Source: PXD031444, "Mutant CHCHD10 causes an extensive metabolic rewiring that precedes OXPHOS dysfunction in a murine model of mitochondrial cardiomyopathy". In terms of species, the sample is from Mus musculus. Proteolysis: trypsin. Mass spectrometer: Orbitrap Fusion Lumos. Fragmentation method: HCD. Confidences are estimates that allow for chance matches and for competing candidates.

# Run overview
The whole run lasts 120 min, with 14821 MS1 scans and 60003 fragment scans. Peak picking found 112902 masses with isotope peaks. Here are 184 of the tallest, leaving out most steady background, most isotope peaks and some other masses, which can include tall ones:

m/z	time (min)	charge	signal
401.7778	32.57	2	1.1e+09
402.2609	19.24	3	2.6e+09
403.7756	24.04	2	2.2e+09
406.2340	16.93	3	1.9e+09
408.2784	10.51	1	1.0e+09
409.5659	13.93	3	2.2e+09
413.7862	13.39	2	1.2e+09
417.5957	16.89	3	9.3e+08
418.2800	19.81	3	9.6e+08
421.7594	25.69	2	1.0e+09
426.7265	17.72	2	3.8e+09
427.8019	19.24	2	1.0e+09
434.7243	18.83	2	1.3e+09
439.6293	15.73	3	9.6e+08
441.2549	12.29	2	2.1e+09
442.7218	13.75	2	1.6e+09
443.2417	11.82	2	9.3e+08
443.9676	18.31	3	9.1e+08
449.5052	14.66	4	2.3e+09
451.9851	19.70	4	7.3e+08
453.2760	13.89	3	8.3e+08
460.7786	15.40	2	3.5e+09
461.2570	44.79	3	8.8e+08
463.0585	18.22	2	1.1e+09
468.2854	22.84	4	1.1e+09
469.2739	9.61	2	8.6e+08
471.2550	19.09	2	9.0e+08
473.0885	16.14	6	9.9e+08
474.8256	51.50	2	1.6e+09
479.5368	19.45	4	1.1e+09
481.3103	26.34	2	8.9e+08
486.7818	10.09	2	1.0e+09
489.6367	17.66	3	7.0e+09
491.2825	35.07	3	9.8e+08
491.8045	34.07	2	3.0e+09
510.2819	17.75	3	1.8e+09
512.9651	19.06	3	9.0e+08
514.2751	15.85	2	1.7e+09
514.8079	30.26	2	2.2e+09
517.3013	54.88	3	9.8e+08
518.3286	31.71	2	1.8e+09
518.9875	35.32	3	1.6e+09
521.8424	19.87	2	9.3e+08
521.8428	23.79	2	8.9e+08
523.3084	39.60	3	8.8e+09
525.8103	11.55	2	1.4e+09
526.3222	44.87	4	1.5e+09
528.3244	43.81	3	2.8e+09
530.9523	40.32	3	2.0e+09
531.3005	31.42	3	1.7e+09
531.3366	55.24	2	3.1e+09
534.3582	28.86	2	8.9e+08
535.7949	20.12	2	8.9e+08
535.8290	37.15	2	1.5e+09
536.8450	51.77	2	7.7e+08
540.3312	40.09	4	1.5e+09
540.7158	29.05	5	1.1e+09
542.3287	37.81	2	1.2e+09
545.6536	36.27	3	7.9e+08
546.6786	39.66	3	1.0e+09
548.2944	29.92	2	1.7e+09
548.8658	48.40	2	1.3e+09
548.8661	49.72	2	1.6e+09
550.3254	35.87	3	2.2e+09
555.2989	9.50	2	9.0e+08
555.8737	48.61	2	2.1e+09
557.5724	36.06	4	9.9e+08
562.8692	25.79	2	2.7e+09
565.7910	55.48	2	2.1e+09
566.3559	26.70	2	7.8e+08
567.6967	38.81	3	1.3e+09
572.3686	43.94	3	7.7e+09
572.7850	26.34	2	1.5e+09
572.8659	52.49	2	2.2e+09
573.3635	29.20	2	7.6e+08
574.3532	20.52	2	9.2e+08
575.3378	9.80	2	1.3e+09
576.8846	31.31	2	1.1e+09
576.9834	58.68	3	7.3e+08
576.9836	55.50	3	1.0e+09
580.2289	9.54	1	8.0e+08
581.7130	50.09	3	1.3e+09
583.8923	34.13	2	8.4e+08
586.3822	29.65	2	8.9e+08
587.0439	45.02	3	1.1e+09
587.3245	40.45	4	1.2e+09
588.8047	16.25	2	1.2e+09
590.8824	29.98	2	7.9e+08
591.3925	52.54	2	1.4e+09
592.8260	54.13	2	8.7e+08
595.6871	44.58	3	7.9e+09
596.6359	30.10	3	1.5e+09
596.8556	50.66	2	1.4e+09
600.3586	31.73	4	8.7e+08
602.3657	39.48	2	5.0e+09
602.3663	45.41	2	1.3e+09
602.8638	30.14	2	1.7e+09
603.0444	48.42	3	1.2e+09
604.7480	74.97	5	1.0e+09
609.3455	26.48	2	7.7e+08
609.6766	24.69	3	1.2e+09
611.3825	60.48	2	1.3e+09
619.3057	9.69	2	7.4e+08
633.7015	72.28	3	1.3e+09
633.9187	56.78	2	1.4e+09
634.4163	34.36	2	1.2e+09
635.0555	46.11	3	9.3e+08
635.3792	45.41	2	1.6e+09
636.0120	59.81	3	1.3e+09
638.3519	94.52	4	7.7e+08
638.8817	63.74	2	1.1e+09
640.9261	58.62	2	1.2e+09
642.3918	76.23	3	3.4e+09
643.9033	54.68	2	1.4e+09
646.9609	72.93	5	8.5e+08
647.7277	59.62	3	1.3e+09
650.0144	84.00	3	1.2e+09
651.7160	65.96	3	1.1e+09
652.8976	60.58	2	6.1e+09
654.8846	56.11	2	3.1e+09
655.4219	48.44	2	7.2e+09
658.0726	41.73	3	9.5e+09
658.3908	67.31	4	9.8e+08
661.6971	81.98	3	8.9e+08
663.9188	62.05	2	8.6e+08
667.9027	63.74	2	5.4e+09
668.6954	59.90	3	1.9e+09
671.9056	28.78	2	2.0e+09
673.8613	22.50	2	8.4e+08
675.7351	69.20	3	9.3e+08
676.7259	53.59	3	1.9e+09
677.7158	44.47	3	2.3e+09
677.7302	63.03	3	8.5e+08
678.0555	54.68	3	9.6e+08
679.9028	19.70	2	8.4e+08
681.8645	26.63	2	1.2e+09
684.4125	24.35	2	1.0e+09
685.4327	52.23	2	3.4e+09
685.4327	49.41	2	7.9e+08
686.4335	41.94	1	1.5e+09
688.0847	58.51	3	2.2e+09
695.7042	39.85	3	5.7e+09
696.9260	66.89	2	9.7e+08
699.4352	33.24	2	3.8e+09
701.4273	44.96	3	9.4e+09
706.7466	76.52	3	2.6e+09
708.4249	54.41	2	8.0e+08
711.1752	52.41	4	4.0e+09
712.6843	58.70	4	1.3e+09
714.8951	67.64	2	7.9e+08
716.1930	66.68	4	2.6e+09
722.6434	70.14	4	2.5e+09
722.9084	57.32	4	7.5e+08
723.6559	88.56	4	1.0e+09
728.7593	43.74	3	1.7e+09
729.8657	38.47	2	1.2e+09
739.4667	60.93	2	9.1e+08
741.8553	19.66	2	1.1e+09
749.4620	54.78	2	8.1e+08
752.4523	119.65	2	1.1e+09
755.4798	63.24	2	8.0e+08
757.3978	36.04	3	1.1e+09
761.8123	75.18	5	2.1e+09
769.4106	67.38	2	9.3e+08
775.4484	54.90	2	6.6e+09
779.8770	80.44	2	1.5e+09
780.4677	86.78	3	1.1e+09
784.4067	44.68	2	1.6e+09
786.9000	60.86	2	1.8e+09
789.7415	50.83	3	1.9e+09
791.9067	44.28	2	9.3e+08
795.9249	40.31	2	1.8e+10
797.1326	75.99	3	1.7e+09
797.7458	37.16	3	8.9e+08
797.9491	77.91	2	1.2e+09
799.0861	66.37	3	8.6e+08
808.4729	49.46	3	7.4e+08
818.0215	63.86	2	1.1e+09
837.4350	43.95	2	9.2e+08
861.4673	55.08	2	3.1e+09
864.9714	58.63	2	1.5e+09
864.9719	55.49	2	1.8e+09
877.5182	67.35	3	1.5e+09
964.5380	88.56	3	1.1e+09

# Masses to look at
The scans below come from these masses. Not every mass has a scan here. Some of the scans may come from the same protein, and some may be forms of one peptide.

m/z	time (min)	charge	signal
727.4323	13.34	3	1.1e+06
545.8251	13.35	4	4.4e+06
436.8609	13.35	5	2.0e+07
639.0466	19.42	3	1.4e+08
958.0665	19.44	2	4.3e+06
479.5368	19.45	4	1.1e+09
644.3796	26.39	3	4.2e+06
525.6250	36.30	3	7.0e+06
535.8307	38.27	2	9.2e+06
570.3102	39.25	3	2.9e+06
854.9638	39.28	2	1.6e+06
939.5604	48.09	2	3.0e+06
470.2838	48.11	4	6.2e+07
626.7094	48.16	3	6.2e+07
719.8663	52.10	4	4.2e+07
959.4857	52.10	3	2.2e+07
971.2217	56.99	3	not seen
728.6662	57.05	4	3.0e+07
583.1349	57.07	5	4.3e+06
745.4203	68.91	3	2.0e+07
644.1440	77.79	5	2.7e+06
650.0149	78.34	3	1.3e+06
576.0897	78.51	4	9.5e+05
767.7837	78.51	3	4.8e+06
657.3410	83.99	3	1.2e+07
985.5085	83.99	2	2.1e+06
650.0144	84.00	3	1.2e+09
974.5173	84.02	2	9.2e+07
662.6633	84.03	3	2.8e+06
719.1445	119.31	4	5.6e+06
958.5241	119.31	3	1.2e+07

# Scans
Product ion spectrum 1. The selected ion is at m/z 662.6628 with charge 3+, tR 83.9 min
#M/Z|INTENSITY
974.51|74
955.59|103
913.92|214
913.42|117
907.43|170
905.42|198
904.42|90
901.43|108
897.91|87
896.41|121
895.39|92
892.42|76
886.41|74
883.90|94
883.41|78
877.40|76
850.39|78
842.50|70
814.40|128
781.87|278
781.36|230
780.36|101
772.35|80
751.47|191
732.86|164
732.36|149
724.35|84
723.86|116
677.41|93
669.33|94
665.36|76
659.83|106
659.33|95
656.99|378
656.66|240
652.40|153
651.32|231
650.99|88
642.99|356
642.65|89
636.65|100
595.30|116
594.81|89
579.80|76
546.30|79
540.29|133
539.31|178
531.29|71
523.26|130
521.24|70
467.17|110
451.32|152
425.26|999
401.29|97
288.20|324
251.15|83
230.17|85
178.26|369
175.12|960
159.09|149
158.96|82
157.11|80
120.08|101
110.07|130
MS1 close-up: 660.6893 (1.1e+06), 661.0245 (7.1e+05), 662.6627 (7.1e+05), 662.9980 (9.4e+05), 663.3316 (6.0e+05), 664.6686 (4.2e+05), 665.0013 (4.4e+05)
Peak identities: 425.26 (y3); 175.12 (y1); 656.99 (prec-NH3^3); 288.20 (y2); 656.66 (prec-H2O^3); 651.32 (y5-H2O); 751.47 (b4); 539.31 (b2); 652.40 (b3); 159.09 (imm. W); 540.29 (y4); 110.07 (imm. H); 523.26 (y4-NH3); 467.17 (y7-NH3^2); 120.08 (imm. F); 669.33 (y5); 897.91 (b12-NH3^2); 251.15 (int. HL); 157.11 (y1-H2O)
Match: [TMTpro]-SFLVWVNEEDHLR with a calcium ion in place of two protons (+37.947 Da) (unlocalised)
Posterior probability: 90%

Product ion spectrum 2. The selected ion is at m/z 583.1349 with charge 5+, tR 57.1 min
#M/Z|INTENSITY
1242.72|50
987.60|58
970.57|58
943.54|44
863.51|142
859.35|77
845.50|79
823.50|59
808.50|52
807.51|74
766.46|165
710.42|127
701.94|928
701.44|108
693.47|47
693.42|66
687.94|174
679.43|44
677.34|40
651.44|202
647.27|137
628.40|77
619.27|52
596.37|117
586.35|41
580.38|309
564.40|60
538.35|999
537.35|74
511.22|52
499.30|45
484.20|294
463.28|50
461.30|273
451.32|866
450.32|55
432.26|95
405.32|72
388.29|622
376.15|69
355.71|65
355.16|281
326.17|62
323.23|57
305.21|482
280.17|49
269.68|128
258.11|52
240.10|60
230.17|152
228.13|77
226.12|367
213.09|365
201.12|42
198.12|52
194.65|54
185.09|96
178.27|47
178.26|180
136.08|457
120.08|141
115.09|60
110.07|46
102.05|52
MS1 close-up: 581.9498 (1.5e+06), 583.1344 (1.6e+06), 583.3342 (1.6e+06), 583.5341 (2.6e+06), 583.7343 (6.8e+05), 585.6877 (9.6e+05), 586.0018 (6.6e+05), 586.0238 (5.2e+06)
Peak identities: 538.35 (y2); 701.94 (b6^2); 451.32 (y1); 305.21 (cleaved tag); 136.08 (imm. Y); 226.12 (int. PQ); 213.09 (int. PD); 580.38 (b2); 484.20 (int. PQEE); 355.16 (int. PQE); 651.44 (y3); 766.46 (y4); 863.51 (y5); 120.08 (imm. F); 647.27 (int. PQEEY); 269.68 (y2^2); 710.42 (int. NYK[TMTpro]); 596.37 (int. YK[TMTpro]); 185.09 (int. PD-CO); 432.26 (y5^2); 845.50 (y5-H2O); 228.13 (int. LN); 807.51 (b4); 376.15 (int. YPD); 693.42 (b6-NH3^2); 326.17 (int. PDL); 240.10 (int. QE-H2O); 823.50 (int. K[TMTpro]LNY); 970.57 (b5); 258.11 (int. QE); 102.05 (imm. E); 198.12 (int. PQ-CO); 693.47 (b3); 943.54 (b10^2); 201.12 (int. LS); 586.35 (b9^3)
Match: FK[TMTpro]LNYK[TMTpro]PQEEYPDLSK[TMTpro]
Posterior probability: 99%

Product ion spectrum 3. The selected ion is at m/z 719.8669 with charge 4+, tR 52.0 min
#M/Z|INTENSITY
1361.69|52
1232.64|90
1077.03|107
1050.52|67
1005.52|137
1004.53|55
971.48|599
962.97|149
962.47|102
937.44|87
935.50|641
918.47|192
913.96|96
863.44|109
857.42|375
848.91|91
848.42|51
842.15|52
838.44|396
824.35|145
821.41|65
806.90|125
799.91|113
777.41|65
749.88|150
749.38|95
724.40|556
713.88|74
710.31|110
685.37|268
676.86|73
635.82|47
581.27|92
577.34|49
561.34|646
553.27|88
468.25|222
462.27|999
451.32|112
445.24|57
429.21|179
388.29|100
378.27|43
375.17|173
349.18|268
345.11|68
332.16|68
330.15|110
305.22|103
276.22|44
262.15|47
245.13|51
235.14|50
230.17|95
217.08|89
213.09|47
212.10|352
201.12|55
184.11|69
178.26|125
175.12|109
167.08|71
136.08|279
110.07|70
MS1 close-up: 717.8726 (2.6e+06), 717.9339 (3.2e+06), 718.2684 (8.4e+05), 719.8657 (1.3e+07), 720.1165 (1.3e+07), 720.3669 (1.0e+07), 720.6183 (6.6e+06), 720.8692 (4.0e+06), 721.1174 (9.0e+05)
Peak identities: 462.27 (y4); 561.34 (y5); 935.50 (y8); 971.48 (b15^2); 724.40 (y6); 838.44 (y7); 857.42 (b13^2); 212.10 (int. PN); 136.08 (imm. Y); 349.18 (y3); 685.37 (b9^2); 468.25 (y8^2); 918.47 (y8-NH3); 375.17 (int. PNY); 962.97 (b15-NH3^2); 824.35 (b7); 799.91 (b12^2); 710.31 (b6); 175.12 (y1); 1077.03 (b17^2); 305.22 (cleaved tag); 962.47 (b15-H2O^2); 913.96 (b14^2); 581.27 (b5); 848.91 (b13-NH3^2); 217.08 (b2); 553.27 (a5); 937.44 (b8); 713.88 (b10^2); 676.86 (b9-NH3^2); 110.07 (imm. H); 184.11 (int. PN-CO); 345.11 (int. GGDD); 332.16 (y3-NH3); 1050.52 (y9); 821.41 (y7-NH3); 445.24 (y4-NH3); 201.12 (int. LS); 848.42 (b13-H2O^2); 245.13 (y2-NH3); 213.09 (int. DP); 262.15 (y2)
Match: TDLNHENLK[TMTpro]GGDDLDPNYVLSSR
Posterior probability: 99%

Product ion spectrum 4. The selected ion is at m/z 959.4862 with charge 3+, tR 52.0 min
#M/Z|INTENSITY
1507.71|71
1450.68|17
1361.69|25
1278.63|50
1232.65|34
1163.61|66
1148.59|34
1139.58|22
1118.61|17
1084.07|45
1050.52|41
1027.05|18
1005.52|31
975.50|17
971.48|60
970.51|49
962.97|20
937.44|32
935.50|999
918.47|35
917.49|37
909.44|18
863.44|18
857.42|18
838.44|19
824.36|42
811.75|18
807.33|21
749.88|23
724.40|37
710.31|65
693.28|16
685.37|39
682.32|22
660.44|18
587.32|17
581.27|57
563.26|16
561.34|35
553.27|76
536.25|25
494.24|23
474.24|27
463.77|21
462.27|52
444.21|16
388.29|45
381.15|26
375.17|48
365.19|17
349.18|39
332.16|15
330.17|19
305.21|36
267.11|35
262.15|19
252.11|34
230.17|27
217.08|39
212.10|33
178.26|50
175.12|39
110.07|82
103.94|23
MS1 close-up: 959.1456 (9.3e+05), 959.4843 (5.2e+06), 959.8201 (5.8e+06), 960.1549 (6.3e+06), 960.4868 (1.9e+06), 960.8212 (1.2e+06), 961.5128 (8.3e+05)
Same neutral mass as scan 3, in a different charge state and at about the same time. Recurring here: scan 3's y2, y3, y4, y5, y6, y7, y8 and y9.
Peak identities: 935.50 (y8); 110.07 (imm. H); 553.27 (a5); 1507.71 (y14); 1163.61 (y10); 710.31 (b6); 971.48 (b15^2); 581.27 (b5); 462.27 (y4); 1278.63 (y11); 970.51 (y15^2); 375.17 (int. PNY); 1084.07 (y17^2); 824.36 (b7); 1050.52 (y9); 685.37 (b9^2); 175.12 (y1); 217.08 (b2); 349.18 (y3); 724.40 (y6); 917.49 (y8-H2O); 305.21 (cleaved tag); 918.47 (y8-NH3); 267.11 (int. HE); 561.34 (y5); 1148.59 (y18^2); 252.11 (int. NH); 212.10 (int. PN); 937.44 (b8); 474.24 (int. PNYV); 381.15 (int. NHE); 494.24 (int. LNHE); 682.32 (a6); 1139.58 (y18-H2O^2); 807.33 (b7-NH3); 962.97 (b15-NH3^2); 838.44 (y7); 262.15 (y2); 330.17 (b3); 857.42 (b13^2); 909.44 (a8); 1027.05 (y16^2); 660.44 (int. NLK[TMTpro]); 365.19 (int. LNH); 1450.68 (y13); 587.32 (int. PNYVL); 444.21 (b4); 693.28 (b6-NH3); 563.26 (b5-H2O); 332.16 (y3-NH3)
Match: TDLNHENLK[TMTpro]GGDDLDPNYVLSSR
Posterior probability: 99%

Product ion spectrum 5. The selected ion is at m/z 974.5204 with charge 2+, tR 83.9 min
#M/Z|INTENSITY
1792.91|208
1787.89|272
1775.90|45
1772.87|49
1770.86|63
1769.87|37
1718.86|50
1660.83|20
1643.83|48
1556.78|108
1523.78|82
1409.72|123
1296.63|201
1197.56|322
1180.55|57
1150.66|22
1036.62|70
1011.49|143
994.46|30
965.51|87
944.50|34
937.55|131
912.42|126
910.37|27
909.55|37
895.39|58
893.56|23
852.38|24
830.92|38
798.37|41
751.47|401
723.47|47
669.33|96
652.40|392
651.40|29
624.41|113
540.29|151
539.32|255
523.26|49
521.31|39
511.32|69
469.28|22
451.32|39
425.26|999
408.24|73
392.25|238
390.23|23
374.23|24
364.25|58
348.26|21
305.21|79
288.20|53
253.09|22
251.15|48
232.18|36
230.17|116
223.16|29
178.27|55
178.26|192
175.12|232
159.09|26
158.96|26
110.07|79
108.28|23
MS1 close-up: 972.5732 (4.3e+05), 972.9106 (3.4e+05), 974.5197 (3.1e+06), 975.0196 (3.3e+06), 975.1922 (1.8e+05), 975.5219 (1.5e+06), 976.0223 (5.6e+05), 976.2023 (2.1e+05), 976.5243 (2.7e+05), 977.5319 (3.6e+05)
Compared with scan 1, the neutral mass is about 37.94 Da lighter. Shared peaks include that scan's b2, b3, b4, y1, y2, y3, y4 and y5.
Peak identities: 425.26 (y3); 751.47 (b4); 652.40 (b3); 1197.56 (y9); 539.32 (b2); 392.25 (b1); 175.12 (y1); 1296.63 (y10); 540.29 (y4); 1011.49 (y8); 937.55 (b5); 912.42 (y7); 1409.72 (y11); 624.41 (a3); 1556.78 (y12); 669.33 (y5); 965.51 (prec-H2O^2); 1523.78 (b10); 110.07 (imm. H); 305.21 (cleaved tag); 408.24 (y3-NH3); 1036.62 (b6); 511.32 (a2); 364.25 (a1); 895.39 (y7-NH3); 288.20 (y2); 523.26 (y4-NH3); 251.15 (int. HL); 723.47 (a4); 798.37 (y6); 521.31 (b2-H2O); 830.92 (b11^2); 909.55 (a5); 994.46 (y8-NH3); 223.16 (int. HL-CO); 159.09 (imm. W); 1150.66 (b7); 253.09 (int. DH); 1660.83 (b11)
Match: [TMTpro]-SFLVWVNEEDHLR
Posterior probability: 99%

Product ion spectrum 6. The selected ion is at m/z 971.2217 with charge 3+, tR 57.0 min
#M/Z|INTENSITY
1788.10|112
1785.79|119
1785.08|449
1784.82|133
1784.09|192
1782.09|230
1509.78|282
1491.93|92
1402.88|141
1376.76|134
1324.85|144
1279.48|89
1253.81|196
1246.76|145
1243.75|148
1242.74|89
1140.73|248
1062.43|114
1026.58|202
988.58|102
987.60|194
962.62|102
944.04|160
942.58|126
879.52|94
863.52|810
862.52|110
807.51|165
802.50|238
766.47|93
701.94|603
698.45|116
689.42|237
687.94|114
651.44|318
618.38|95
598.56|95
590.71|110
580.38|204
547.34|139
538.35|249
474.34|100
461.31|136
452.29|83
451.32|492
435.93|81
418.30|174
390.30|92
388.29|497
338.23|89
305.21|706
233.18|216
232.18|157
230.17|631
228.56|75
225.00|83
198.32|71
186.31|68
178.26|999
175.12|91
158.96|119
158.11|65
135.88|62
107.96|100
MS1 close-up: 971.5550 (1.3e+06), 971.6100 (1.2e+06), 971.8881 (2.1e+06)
Same neutral mass as scan 2, in a different charge state and at about the same time. Shared peaks include scan 2's b2, b4, b6^2, y1, y2, y3, y4 and y5.
Peak identities: 863.52 (y5); 305.21 (cleaved tag); 701.94 (b6^2); 451.32 (y1); 651.44 (y3); 1509.78 (y10); 538.35 (y2); 580.38 (b2); 1026.58 (y6); 807.51 (b4); 1402.88 (b6); 766.47 (y4); 338.23 (b3-H2O^2)
Match: FK[TMTpro]LNYK[TMTpro]PQEEYPDLSK[TMTpro]
Posterior probability: 99%

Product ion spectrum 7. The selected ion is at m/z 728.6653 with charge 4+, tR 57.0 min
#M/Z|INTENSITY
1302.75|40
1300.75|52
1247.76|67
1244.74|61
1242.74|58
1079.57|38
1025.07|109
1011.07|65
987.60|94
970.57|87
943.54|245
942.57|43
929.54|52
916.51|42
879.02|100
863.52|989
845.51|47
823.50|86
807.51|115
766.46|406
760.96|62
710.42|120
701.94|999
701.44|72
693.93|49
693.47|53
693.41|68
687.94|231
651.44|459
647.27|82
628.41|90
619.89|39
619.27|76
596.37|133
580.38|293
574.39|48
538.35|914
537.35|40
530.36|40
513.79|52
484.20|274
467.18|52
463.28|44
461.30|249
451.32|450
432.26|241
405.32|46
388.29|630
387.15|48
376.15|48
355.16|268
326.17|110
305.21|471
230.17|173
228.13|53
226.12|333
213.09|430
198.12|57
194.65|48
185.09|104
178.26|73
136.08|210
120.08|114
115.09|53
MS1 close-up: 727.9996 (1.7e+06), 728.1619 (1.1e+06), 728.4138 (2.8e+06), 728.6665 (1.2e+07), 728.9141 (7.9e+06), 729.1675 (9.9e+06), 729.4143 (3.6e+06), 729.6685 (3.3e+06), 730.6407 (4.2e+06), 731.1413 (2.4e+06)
Same neutral mass as scan 2, in a different charge state and at about the same time. The peaks in common include scan 2's b6^2, b10^2, y1, y2, y3, y4, y5 and y5^2.
Peak identities: 701.94 (b6^2); 863.52 (y5); 538.35 (y2); 305.21 (cleaved tag); 651.44 (y3); 451.32 (y1); 213.09 (int. PD); 766.46 (y4); 226.12 (int. PQ); 580.38 (b2); 484.20 (int. PQEE); 355.16 (int. PQE); 943.54 (b10^2); 432.26 (y5^2); 136.08 (imm. Y); 596.37 (int. YK[TMTpro]); 710.42 (int. NYK[TMTpro]); 807.51 (b4); 120.08 (imm. F); 326.17 (int. PDL); 1025.07 (b11^2); 185.09 (int. PD-CO); 879.02 (b9^2); 970.57 (b5); 823.50 (int. K[TMTpro]LNY); 647.27 (int. PQEEY); 198.12 (int. PQ-CO); 228.13 (int. LN); 693.47 (b3); 513.79 (y6^2); 376.15 (int. YPD); 387.15 (int. QEE); 845.51 (y5-H2O); 942.57 (a5); 530.36 (int. K[TMTpro]P)
Match: FK[TMTpro]LNYK[TMTpro]PQEEYPDLSK[TMTpro]
Posterior probability: 99%

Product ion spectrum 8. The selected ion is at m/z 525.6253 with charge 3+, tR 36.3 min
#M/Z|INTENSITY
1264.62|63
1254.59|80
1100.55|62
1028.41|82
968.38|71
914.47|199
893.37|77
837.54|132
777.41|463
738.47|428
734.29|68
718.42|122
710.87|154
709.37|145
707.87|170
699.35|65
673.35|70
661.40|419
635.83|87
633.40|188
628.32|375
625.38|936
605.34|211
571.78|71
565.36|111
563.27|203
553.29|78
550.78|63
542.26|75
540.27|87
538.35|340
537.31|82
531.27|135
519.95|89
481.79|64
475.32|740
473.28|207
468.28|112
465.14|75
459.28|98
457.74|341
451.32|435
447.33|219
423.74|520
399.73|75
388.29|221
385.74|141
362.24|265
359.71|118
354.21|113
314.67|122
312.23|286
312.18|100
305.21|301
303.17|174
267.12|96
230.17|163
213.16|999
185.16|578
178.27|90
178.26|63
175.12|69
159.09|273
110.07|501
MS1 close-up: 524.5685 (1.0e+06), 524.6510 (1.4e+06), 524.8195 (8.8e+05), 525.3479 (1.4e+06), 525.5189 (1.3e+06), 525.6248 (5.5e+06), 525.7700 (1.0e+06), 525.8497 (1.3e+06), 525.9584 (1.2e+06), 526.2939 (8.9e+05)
Peak identities: 475.32 (b2); 110.07 (imm. H); 777.41 (y4); 451.32 (y1); 661.40 (b3); 457.74 (y5^2); 305.21 (cleaved tag); 159.09 (imm. W); 362.24 (b1); 447.33 (a2); 914.47 (y5); 633.40 (a3); 565.36 (y2); 519.95 (prec-NH3^3); 542.26 (y6-NH3^2); 399.73 (b4^2); 550.78 (y6^2); 1100.55 (y6)
Match: [TMTpro]-GIWHN[Ammonia-loss]DNK[TMTpro]
Posterior probability: 70%
Also possible: another sequence or form - 30%

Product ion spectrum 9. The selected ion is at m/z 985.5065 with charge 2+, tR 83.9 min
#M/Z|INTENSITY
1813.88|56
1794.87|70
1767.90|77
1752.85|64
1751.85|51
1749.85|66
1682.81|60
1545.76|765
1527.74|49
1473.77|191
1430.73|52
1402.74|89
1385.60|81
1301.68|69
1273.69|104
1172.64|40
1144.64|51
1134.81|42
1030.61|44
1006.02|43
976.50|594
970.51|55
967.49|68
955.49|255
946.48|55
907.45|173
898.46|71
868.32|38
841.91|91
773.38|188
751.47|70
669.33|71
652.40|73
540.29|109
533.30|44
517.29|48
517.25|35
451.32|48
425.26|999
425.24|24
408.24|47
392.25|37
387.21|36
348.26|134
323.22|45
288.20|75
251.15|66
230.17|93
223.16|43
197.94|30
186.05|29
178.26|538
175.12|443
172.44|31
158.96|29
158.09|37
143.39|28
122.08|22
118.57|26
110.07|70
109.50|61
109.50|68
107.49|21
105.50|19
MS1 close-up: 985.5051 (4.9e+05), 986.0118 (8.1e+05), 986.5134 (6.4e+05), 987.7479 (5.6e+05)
Against scan 5, the neutral mass is about 21.97 Da heavier. Shared peaks include that scan's b1, b3, b4, y1, y2, y3, y4 and y5. Shifted by that mass, divided by the ion's charge: that scan's b10 to 1545.76, b11 to 1682.81, b11^2 to 841.91.
Peak identities: 425.26 (y3); 1545.76 (b10); 976.50 (prec-H2O^2); 175.12 (y1); 540.29 (y4); 1273.69 (a8); 841.91 (b11^2); 1402.74 (a9); 288.20 (y2); 652.40 (b3); 669.33 (y5); 898.46 (b12^2); 110.07 (imm. H); 751.47 (b4); 1301.68 (b8); 251.15 (int. HL); 1682.81 (b11); 1430.73 (b9); 1527.74 (b10-H2O); 408.24 (y3-NH3); 223.16 (int. HL-CO); 158.09 (y1-NH3); 392.25 (b1)
Match: [TMTpro]-SFLVWVNEEDHLR + a sodium ion in place of a proton (+21.982 Da) (site open)
Posterior probability: 90%

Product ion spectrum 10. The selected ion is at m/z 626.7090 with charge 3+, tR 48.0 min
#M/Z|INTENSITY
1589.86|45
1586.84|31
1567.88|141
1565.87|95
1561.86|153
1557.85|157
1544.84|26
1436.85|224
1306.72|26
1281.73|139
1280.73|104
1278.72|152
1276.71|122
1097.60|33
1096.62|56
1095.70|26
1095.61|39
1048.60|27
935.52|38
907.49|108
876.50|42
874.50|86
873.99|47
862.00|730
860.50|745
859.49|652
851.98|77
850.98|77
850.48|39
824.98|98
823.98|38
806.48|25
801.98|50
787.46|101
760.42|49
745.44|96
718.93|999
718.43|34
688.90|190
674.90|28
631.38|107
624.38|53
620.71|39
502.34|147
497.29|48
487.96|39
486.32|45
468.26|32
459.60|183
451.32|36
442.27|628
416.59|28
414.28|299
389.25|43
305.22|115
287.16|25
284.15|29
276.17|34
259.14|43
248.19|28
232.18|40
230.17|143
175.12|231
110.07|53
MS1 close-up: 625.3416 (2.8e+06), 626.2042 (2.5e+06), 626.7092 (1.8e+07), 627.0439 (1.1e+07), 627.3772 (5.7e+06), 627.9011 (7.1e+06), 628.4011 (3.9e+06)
Peak identities: 718.93 (y9^2); 442.27 (b1); 414.28 (a1); 175.12 (y1); 1436.85 (y9); 688.90 (b6^2); 502.34 (y4); 305.22 (cleaved tag); 907.49 (y7); 631.38 (y5); 745.44 (b7^2); 624.38 (b5^2); 110.07 (imm. H); 801.98 (b8^2); 760.42 (y6); 486.32 (b3^2); 389.25 (y3); 259.14 (y2-NH3); 620.71 (prec-H2O^3); 935.52 (int. PK[TMTpro]FEE); 276.17 (y2); 1048.60 (int. PK[TMTpro]FEEI); 806.48 (int. PK[TMTpro]FE)
Match: [TMTpro]-HPK[TMTpro]FEEILTR
Posterior probability: 99%

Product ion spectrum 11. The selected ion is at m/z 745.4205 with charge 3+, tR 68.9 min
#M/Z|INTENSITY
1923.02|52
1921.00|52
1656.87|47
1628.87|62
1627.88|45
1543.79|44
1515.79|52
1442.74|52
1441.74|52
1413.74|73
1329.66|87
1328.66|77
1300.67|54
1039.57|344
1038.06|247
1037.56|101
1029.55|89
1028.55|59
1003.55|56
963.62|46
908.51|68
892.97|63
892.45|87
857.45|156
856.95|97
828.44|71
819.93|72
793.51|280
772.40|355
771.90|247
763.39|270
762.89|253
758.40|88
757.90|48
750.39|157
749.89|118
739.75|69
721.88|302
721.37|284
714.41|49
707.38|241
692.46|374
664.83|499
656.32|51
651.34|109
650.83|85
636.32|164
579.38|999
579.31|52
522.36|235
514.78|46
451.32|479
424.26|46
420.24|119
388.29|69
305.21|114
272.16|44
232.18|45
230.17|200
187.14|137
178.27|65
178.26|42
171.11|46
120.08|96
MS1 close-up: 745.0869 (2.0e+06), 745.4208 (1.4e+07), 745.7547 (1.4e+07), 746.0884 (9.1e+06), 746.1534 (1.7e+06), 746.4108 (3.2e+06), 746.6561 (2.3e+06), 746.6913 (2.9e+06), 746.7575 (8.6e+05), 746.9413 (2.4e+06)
Peak identities: 579.38 (y3); 664.83 (b9^2); 451.32 (y1); 692.46 (y4); 772.40 (b11^2 iso1); 721.88 (b10^2 iso1); 721.37 (b10^2); 793.51 (y5); 763.39 (b11-NH3^2); 762.89 (b11-H2O^2); 771.90 (b11^2); 522.36 (y2); 636.32 (b8^2); 857.45 (b13^2 iso1); 420.24 (b1); 305.21 (cleaved tag); 856.95 (b13^2); 120.08 (imm. F); 1329.66 (b9 iso1); 892.45 (b5-NH3); 1328.66 (b9); 1413.74 (a10); 819.93 (b12-NH3^2); 828.44 (b12^2); 739.75 (prec-NH3^3); 1300.67 (a9); 579.31 (b7^2); 1442.74 (b10 iso1); 1441.74 (b10); 656.32 (b9-NH3^2); 963.62 (y7); 171.11 (int. GL); 272.16 (int. GLT)
Match: [TMTpro]-DREGFFTNGLTLGAK[TMTpro]
Posterior probability: 99%

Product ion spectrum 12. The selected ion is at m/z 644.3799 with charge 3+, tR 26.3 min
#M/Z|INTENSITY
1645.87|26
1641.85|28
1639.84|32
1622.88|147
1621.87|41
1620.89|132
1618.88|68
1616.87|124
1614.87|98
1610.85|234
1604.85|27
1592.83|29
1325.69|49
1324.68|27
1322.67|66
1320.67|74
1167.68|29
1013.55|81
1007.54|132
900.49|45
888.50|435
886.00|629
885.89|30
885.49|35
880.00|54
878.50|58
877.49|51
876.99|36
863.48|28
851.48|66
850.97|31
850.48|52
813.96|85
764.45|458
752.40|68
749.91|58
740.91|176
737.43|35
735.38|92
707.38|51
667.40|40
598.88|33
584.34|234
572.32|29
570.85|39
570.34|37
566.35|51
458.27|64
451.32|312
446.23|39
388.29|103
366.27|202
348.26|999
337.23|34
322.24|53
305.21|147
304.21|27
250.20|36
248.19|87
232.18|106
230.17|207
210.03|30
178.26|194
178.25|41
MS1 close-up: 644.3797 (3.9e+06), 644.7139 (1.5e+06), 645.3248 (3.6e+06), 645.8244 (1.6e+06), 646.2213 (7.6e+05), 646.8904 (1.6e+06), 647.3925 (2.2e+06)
Peak identities: 764.45 (y4); 451.32 (y1); 584.34 (b5^2); 740.91 (b8^2); 305.21 (cleaved tag); 735.38 (b4); 458.27 (b1); 707.38 (a4); 566.35 (y2); 667.40 (y3); 737.43 (y8^2); 598.88 (y5^2); 572.32 (b3); 1167.68 (b5)
Match: [TMTpro]-H[Oxidation]GGYK[TMTpro]PTDK[TMTpro]
Posterior probability: 90%

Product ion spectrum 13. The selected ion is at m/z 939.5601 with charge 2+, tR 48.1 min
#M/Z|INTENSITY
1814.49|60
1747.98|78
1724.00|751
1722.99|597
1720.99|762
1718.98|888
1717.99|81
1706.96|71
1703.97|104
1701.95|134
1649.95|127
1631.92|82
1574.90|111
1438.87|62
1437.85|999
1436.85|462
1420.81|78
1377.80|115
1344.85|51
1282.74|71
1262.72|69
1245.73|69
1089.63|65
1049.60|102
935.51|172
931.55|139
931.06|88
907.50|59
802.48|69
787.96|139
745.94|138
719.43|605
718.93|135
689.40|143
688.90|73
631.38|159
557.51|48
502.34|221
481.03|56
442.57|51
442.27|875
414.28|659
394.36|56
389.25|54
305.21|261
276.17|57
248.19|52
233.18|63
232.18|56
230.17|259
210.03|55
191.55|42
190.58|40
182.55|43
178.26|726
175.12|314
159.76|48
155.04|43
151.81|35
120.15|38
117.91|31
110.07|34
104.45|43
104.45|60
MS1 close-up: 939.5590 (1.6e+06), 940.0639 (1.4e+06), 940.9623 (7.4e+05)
The same neutral mass as scan 10, at another charge and at about the same time. The peaks in common include that scan's y1, y2, y3, y4, y5, y7, y9 and y9^2.
Peak identities: 442.27 (b1); 414.28 (a1); 1436.85 (y9); 175.12 (y1); 305.21 (cleaved tag); 502.34 (y4); 935.51 (int. PK[TMTpro]FEE); 631.38 (y5); 718.93 (y9^2); 688.90 (b6^2); 907.50 (y7); 276.17 (y2); 389.25 (y3); 110.07 (imm. H)
Match: [TMTpro]-HPK[TMTpro]FEEILTR
Posterior probability: 99%

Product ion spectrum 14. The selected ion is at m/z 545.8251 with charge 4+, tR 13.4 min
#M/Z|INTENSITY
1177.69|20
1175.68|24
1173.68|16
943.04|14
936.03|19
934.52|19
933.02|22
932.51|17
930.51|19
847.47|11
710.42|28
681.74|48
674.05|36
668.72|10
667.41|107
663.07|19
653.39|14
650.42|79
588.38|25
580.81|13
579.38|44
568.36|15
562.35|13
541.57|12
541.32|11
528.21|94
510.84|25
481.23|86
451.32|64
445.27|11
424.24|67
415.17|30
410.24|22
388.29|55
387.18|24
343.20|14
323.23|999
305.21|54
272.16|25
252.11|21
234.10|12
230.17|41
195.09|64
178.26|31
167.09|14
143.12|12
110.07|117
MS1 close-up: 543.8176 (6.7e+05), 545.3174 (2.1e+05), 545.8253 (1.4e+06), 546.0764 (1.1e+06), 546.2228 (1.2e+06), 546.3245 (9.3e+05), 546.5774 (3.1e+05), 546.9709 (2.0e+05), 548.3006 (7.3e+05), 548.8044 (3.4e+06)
Peak identities: 110.07 (imm. H); 667.41 (y6^2); 424.24 (b5^2); 195.09 (b2); 451.32 (y1); 305.21 (cleaved tag); 681.74 (y10^3); 415.17 (b4); 710.42 (int. GGYK[TMTpro]); 510.84 (y3^2); 588.38 (y2); 387.18 (a4); 252.11 (b3); 568.36 (y4^2); 167.09 (a2); 653.39 (int. GYK[TMTpro]); 580.81 (b8^2); 541.57 (prec-NH3^4); 234.10 (b3-H2O); 847.47 (b5); 541.32 (prec-H2O^4); 445.27 (y6^3)
Match: HGGYK[TMTpro]PTDK[TMTpro]HK[TMTpro]
Posterior probability: 99%

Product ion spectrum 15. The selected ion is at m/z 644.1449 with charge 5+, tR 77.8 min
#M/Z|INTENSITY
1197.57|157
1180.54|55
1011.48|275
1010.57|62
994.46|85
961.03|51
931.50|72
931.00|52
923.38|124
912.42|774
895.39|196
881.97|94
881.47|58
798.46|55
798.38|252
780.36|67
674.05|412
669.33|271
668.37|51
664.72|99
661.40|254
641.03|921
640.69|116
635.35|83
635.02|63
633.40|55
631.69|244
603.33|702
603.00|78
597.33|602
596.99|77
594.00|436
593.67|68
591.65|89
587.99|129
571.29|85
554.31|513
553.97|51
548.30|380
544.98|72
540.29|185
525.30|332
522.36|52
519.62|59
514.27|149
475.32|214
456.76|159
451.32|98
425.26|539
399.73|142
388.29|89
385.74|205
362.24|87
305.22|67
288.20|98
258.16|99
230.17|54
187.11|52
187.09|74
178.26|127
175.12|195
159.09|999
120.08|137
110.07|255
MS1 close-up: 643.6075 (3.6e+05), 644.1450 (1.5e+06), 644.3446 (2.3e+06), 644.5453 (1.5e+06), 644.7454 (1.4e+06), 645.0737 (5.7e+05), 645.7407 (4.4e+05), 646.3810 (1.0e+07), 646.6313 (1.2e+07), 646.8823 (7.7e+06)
Against scan 5, this peptide measures about 1268.66 Da heavier. Shared peaks include that scan's y2, y3, y4, y5, y6, y7, y8 and y9.
Peak identities: 159.09 (imm. W); 641.03 (b11^3); 912.42 (y7); 603.33 (b10^3); 425.26 (y3); 554.31 (b9^3); 674.05 (b12^3); 525.30 (b8^3); 1011.48 (y8); 669.33 (y5); 110.07 (imm. H); 661.40 (b3); 798.38 (y6); 475.32 (b2); 895.39 (y7-NH3); 175.12 (y1); 540.29 (y4); 456.76 (b5^2); 1197.57 (y9); 514.27 (b6^2); 399.73 (b4^2); 120.08 (imm. F); 288.20 (y2); 362.24 (b1); 994.46 (y8-NH3); 571.29 (b7^2); 305.22 (cleaved tag); 780.36 (y6-H2O); 1010.57 (b12^2); 798.46 (b4); 1180.54 (y9-NH3); 633.40 (a3); 961.03 (b11^2)
Match: [TMTpro]-GIWHNDNK[TMTpro]SFLVWVNEEDHLR
Posterior probability: 99%

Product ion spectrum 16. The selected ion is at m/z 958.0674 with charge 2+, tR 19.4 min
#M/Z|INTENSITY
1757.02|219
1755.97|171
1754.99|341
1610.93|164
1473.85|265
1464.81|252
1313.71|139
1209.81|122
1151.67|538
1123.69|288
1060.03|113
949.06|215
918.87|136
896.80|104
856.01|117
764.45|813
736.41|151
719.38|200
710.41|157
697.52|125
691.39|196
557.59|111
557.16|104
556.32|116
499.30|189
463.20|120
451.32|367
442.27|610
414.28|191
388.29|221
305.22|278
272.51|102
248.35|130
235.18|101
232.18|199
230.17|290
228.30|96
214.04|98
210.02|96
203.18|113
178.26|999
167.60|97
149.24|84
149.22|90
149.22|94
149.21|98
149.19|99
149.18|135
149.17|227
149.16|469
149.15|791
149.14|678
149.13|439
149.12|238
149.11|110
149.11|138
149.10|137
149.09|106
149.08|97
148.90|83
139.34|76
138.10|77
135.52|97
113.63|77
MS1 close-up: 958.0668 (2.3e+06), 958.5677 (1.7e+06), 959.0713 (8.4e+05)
Relative to scan 12, this peptide measures about 16.00 Da lighter. Shared peaks include scan 12's y1 and y4. Moved by the same mass: that scan's b1 to 442.27, b3 to 556.32, b4 to 719.38, b5 to 1151.67.
Peak identities: 764.45 (y4); 442.27 (b1); 1151.67 (b5); 451.32 (y1); 1123.69 (a5); 305.22 (cleaved tag); 1473.85 (y8); 1464.81 (b8); 949.06 (prec-H2O^2); 719.38 (b4); 691.39 (a4); 414.28 (a1); 499.30 (b2); 710.41 (int. GGYK[TMTpro]); 556.32 (b3)
Match: [TMTpro]-HGGYK[TMTpro]PTDK[TMTpro]
Posterior probability: 99%

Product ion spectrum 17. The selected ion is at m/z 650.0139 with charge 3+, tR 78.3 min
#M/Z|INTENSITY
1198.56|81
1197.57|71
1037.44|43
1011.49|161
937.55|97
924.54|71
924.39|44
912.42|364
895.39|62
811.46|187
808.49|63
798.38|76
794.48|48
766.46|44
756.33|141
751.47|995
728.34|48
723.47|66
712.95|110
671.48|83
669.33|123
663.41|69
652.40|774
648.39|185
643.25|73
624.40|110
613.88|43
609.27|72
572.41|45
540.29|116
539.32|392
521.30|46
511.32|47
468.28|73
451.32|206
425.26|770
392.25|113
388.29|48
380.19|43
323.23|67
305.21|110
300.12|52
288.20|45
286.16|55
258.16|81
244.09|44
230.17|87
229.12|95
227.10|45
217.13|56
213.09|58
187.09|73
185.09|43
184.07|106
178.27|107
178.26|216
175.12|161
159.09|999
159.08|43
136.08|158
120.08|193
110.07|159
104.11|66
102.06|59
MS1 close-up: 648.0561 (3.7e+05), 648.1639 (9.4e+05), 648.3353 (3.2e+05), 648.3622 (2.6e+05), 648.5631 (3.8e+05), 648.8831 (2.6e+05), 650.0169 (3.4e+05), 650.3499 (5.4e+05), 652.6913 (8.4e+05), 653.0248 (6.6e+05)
The same neutral mass as scan 5, in a different charge state, but 6 min earlier. Shared peaks include that scan's y2, y3, y4, y5, y6, y7, y8 and y9.
Peak identities: 159.09 (imm. W); 751.47 (b4); 652.40 (b3); 425.26 (y3); 539.32 (b2); 912.42 (y7); 120.08 (imm. F); 1011.49 (y8); 175.12 (y1); 110.07 (imm. H); 669.33 (y5); 540.29 (y4); 392.25 (b1); 624.40 (a3); 305.21 (cleaved tag); 937.55 (b5); 1198.56 (y9 iso1); 258.16 (int. VW-CO); 798.38 (y6); 1197.57 (y9); 723.47 (a4); 895.39 (y7-NH3); 102.06 (imm. E); 286.16 (int. VW); 511.32 (a2); 521.30 (b2-H2O); 288.20 (y2); 244.09 (int. NE)
Match: [TMTpro]-SFLVWVNEEDHLR
Posterior probability: 99%

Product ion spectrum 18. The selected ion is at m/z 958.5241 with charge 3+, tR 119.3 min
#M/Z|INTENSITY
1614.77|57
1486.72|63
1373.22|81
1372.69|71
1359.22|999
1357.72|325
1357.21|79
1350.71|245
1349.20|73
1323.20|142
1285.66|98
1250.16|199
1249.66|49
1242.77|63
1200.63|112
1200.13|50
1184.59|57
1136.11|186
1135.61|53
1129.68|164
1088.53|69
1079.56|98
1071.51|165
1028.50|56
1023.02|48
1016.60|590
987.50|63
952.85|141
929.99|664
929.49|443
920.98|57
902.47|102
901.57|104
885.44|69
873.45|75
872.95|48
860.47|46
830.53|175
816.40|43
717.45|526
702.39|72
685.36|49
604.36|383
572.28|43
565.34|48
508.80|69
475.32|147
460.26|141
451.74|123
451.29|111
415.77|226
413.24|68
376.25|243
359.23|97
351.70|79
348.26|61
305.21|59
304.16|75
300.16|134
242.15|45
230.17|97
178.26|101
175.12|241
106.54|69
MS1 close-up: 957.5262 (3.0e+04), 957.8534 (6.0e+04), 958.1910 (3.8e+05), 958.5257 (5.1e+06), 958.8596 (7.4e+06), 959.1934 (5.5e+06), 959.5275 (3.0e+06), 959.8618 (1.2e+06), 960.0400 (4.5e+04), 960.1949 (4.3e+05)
Peak identities: 929.99 (y16^2 iso1); 1016.60 (b7); 717.45 (b4); 929.49 (y16^2); 604.36 (b3); 376.25 (b1); 175.12 (y1); 830.53 (b5); 1071.51 (y9-NH3); 1129.68 (b8); 475.32 (b2); 952.85 (prec-NH3^3); 460.26 (y3); 300.16 (int. LAD); 451.74 (y7^2); 1200.63 (y21^2 iso1); 901.57 (b6); 902.47 (y7); 351.70 (y5^2); 304.16 (y2); 873.45 (y15^2 iso1); 702.39 (y5); 1088.53 (y9); 885.44 (y7-NH3); 413.24 (int. ILAD); 1242.77 (b9); 1486.72 (y13-NH3); 348.26 (a1); 305.21 (cleaved tag); 1614.77 (y14-NH3); 920.98 (y16-NH3^2); 1184.59 (y10-NH3); 1135.61 (y20^2); 1200.13 (y21^2); 1249.66 (y22^2); 685.36 (y5-NH3); 872.95 (y15^2); 242.15 (int. IQ); 816.40 (y14^2); 572.28 (y4-NH3)
Match: [TMTpro]-AVEILADIIQNSTLGEAEIERER
Posterior probability: 99%

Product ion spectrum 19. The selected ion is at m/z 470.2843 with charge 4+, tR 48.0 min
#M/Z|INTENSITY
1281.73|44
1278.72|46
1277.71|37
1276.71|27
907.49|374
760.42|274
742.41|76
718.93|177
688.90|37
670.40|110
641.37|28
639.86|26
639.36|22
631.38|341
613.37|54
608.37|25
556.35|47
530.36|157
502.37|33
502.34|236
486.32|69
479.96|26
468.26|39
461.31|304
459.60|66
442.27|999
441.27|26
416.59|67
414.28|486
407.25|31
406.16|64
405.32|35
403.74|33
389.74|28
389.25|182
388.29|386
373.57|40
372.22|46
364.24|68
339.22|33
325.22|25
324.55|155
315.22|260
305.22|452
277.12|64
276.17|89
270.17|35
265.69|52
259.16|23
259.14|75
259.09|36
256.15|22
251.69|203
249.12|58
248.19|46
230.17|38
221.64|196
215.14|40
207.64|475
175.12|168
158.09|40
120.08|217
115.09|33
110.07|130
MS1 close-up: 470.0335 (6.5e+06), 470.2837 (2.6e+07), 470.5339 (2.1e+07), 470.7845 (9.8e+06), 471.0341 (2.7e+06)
The same neutral mass as scan 13, in a different charge state and at about the same time. Shared peaks include scan 13's b6^2, y1, y2, y3, y4, y5, y7 and y9^2.
Peak identities: 442.27 (b1); 414.28 (a1); 305.22 (cleaved tag); 907.49 (y7); 631.38 (y5); 760.42 (y6); 502.34 (y4); 120.08 (imm. F); 221.64 (b1^2); 389.25 (y3); 718.93 (y9^2); 175.12 (y1); 530.36 (int. PK[TMTpro]); 324.55 (b3^3); 110.07 (imm. H); 670.40 (y8^2); 276.17 (y2); 742.41 (y6-H2O); 259.14 (y2-NH3); 486.32 (b3^2); 416.59 (b5^3); 459.60 (b6^3); 277.12 (int. FE); 406.16 (int. FEE); 249.12 (int. FE-CO); 613.37 (y5-H2O); 372.22 (y3-NH3); 215.14 (int. LT); 158.09 (y1-NH3); 373.57 (b4^3); 688.90 (b6^2); 259.09 (int. EE); 270.17 (b2^2); 502.37 (int. PK[TMTpro]-CO)
Match: [TMTpro]-HPK[TMTpro]FEEILTR
Posterior probability: 99%

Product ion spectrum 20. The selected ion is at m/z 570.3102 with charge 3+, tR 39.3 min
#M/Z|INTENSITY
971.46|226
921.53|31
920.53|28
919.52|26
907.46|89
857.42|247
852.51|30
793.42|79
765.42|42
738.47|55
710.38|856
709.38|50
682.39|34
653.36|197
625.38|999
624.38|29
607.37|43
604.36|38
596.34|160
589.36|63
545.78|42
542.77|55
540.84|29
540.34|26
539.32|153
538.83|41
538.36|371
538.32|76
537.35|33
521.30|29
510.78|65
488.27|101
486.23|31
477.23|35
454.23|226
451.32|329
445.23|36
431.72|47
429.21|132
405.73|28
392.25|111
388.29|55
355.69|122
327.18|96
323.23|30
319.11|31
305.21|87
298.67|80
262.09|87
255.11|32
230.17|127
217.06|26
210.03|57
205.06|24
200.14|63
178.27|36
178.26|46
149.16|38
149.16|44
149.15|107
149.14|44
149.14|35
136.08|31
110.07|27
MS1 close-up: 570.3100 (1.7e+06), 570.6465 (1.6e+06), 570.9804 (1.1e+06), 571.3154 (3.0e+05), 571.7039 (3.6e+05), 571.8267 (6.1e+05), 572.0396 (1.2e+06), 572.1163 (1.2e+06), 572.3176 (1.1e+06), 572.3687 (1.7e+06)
Peak identities: 625.38 (y3); 710.38 (b5); 451.32 (y1); 857.42 (b6); 971.46 (b7); 653.36 (b4); 596.34 (b3); 539.32 (b2); 392.25 (b1); 907.46 (b7-CH4SO); 305.21 (cleaved tag); 262.09 (int. M[Oxidation]N); 793.42 (b6-CH4SO); 738.47 (y4); 607.37 (y3-H2O); 682.39 (a5); 319.11 (int. GM[Oxidation]N); 852.51 (y5); 521.30 (b2-H2O); 205.06 (int. GM[Oxidation])
Match: [TMTpro]-SFGGGM[Oxidation]NLSSK[TMTpro]
Posterior probability: 99%

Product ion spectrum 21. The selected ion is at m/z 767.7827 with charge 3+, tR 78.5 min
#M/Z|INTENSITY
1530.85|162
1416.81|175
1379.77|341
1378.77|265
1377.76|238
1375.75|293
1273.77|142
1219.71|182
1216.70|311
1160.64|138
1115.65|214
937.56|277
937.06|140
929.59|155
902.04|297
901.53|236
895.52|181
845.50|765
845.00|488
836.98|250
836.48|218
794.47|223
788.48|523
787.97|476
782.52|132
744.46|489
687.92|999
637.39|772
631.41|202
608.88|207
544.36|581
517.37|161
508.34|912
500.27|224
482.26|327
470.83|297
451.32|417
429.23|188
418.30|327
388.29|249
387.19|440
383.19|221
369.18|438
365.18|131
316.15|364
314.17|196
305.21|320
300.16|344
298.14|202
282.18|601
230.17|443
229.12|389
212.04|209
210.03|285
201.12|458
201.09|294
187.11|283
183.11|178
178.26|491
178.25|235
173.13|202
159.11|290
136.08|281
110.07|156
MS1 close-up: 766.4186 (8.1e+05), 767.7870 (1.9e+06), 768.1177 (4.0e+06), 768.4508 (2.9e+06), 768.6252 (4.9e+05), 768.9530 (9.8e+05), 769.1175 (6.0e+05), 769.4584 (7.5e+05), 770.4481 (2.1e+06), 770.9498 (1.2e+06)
Peak identities: 687.92 (y7^2); 508.34 (y2); 637.39 (y6^2); 845.50 (y10^2 iso1); 282.18 (b3-H2O); 544.36 (y4^2); 788.48 (y9^2 iso1); 744.46 (y8^2); 845.00 (y10^2); 787.97 (y9^2); 201.12 (b2); 387.19 (int. SVEA); 451.32 (y1); 229.12 (int. VE); 316.15 (int. SVE); 300.16 (int. VEA); 482.26 (b5-H2O); 305.21 (cleaved tag); 470.83 (y3^2); 902.04 (y11^2 iso1); 201.09 (int. EA); 159.11 (int. SV-CO); 187.11 (int. SV); 937.56 (y12^2 iso1); 836.98 (y10-NH3^2 iso1); 901.53 (y11^2); 500.27 (b5); 836.48 (y10-NH3^2); 608.88 (y5^2); 173.13 (a2); 298.14 (int. SVE-H2O); 314.17 (int. EAL); 429.23 (b4); 183.11 (b2-H2O); 1273.77 (y6); 937.06 (y12^2)
Match: LSVEALNSLTGEFK[TMTpro]GK[TMTpro]
Posterior probability: 99%

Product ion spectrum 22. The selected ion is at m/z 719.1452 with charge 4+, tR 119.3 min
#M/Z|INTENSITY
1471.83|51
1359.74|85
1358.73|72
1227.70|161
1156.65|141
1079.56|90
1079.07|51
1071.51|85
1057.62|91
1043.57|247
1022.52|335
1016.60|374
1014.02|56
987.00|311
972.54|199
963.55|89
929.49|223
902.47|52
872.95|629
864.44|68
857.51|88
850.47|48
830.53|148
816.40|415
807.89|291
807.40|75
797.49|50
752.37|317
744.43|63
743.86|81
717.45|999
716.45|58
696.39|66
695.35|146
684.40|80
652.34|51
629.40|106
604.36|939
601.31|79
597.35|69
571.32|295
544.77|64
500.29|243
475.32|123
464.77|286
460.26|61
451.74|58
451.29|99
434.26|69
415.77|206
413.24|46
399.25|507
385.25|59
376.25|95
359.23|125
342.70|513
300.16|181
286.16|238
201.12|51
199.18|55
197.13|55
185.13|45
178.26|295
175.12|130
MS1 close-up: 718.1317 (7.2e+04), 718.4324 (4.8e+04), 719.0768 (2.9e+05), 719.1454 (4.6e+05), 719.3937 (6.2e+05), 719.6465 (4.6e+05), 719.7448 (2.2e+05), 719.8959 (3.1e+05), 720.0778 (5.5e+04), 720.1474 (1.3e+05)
Same neutral mass as scan 18, at another charge and at about the same time. Recurring here: that scan's b7, y1, y3, y7, y7^2, y14^2, y15^2 and y16^2.
Peak identities: 717.45 (b4); 604.36 (b3); 872.95 (y15^2); 816.40 (y14^2); 1016.60 (b7); 1022.52 (y18^2); 752.37 (y13^2); 987.00 (y17^2); 807.89 (y14-NH3^2); 929.49 (y16^2); 300.16 (int. LAD); 830.53 (b5); 695.35 (y12^2); 175.12 (y1); 475.32 (b2); 376.25 (b1); 1079.56 (y19^2 iso1); 1071.51 (y9-NH3); 743.86 (y13-NH3^2); 601.31 (y10^2); 807.40 (y14-H2O^2); 864.44 (y15-NH3^2); 544.77 (y9^2); 460.26 (y3); 451.74 (y7^2); 1014.02 (y18-NH3^2); 902.47 (y7); 1079.07 (y19^2); 413.24 (int. ILAD); 185.13 (int. LA)
Match: [TMTpro]-AVEILADIIQNSTLGEAEIERER
Posterior probability: 99%

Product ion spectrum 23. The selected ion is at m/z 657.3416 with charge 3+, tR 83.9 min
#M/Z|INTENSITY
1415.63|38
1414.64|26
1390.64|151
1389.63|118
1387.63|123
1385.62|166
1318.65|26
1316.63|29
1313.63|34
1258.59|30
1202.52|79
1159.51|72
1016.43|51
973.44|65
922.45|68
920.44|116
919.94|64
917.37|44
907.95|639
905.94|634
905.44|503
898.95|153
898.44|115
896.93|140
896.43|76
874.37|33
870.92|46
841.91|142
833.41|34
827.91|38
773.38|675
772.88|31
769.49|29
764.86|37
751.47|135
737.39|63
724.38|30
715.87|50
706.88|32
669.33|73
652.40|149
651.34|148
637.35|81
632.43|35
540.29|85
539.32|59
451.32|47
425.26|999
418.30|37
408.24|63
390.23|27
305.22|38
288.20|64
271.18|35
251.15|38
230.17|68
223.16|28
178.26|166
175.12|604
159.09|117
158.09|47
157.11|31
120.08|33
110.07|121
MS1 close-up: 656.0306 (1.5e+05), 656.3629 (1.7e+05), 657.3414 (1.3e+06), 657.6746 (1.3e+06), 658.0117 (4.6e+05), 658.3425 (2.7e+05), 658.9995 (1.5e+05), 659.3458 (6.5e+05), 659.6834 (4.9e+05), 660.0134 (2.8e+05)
The same neutral mass as scan 9, at another charge and at about the same time. Recurring here: that scan's b3, b4, b11^2, y1, y2, y3, y4 and y5.
Peak identities: 425.26 (y3); 175.12 (y1); 652.40 (b3); 651.34 (prec-H2O^3); 841.91 (b11^2); 751.47 (b4); 110.07 (imm. H); 159.09 (imm. W); 540.29 (y4); 1202.52 (y9-NH3); 669.33 (y5); 288.20 (y2); 408.24 (y3-NH3); 539.32 (b2); 1016.43 (y8-NH3); 158.09 (y1-NH3); 917.37 (y7-NH3); 305.22 (cleaved tag); 271.18 (y2-NH3); 120.08 (imm. F); 157.11 (y1-H2O)
Match: [TMTpro]-SFLVWVNEEDHLR with a sodium ion in place of a proton (+21.982 Da); the site is not settled
Posterior probability: 90%

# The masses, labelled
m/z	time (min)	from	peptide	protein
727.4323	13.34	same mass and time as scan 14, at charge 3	HGGYK[TMTpro]PTDK[TMTpro]HK[TMTpro]	Ckm
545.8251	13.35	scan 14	HGGYK[TMTpro]PTDK[TMTpro]HK[TMTpro]	Ckm
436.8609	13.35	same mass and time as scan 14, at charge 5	HGGYK[TMTpro]PTDK[TMTpro]HK[TMTpro]	Ckm
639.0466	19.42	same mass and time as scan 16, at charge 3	[TMTpro]-HGGYK[TMTpro]PTDK[TMTpro]	Ckm
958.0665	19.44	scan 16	[TMTpro]-HGGYK[TMTpro]PTDK[TMTpro]	Ckm
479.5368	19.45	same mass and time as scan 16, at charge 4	[TMTpro]-HGGYK[TMTpro]PTDK[TMTpro]	Ckm
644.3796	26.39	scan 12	[TMTpro]-H[Oxidation]GGYK[TMTpro]PTDK[TMTpro]	Ckm
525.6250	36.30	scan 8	[TMTpro]-GIWHN[Ammonia-loss]DNK[TMTpro] (uncertain)	Ckm (or a close relative), if the peptide is right
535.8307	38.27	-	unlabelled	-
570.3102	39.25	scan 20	[TMTpro]-SFGGGM[Oxidation]NLSSK[TMTpro]	Pmpcb
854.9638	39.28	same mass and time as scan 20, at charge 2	[TMTpro]-SFGGGM[Oxidation]NLSSK[TMTpro]	Pmpcb
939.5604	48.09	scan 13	[TMTpro]-HPK[TMTpro]FEEILTR	Ckm
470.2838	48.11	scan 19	[TMTpro]-HPK[TMTpro]FEEILTR	Ckm
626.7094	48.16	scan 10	[TMTpro]-HPK[TMTpro]FEEILTR	Ckm
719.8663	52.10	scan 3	TDLNHENLK[TMTpro]GGDDLDPNYVLSSR	Ckm
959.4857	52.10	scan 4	TDLNHENLK[TMTpro]GGDDLDPNYVLSSR	Ckm
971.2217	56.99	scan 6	FK[TMTpro]LNYK[TMTpro]PQEEYPDLSK[TMTpro]	Ckm
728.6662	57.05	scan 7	FK[TMTpro]LNYK[TMTpro]PQEEYPDLSK[TMTpro]	Ckm
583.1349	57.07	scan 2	FK[TMTpro]LNYK[TMTpro]PQEEYPDLSK[TMTpro]	Ckm
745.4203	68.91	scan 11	[TMTpro]-DREGFFTNGLTLGAK[TMTpro]	Pfn2
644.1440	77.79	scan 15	[TMTpro]-GIWHNDNK[TMTpro]SFLVWVNEEDHLR	Ckm
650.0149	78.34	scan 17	[TMTpro]-SFLVWVNEEDHLR	Ckm
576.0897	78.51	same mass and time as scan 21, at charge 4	LSVEALNSLTGEFK[TMTpro]GK[TMTpro]	Ckm
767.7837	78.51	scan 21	LSVEALNSLTGEFK[TMTpro]GK[TMTpro]	Ckm
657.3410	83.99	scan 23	[TMTpro]-SFLVWVNEEDHLR and a sodium ion in place of a proton (+21.982 Da), position not fixed by the fragments	Ckm
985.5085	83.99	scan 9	[TMTpro]-SFLVWVNEEDHLR and a sodium ion in place of a proton (+21.982 Da), position not fixed by the fragments	Ckm
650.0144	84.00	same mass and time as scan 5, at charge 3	[TMTpro]-SFLVWVNEEDHLR	Ckm
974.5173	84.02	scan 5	[TMTpro]-SFLVWVNEEDHLR	Ckm
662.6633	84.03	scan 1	[TMTpro]-SFLVWVNEEDHLR + a calcium ion in place of two protons (+37.947 Da) (site open)	Ckm
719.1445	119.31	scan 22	[TMTpro]-AVEILADIIQNSTLGEAEIERER	Pmpcb
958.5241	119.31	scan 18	[TMTpro]-AVEILADIIQNSTLGEAEIERER	Pmpcb

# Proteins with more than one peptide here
- Scans 1, 2, 3, 4, 5, 6, 7, 9, 10, 12, 13, 14, 15, 16, 17, 19, 21 and 23: 8 peptides of Creatine kinase M-type (Ckm, P07310). These scans cover residues 10-25, 97-130, 157-172, 216-236 and 305-314 of its 381 residues. Scan 8 may belong here too.
- Scans 18, 20 and 22: 2 peptides of Mitochondrial-processing peptidase subunit beta (Pmpcb, Q9CXT8). These scans cover residues 153-175 and 326-336 of its 489 residues.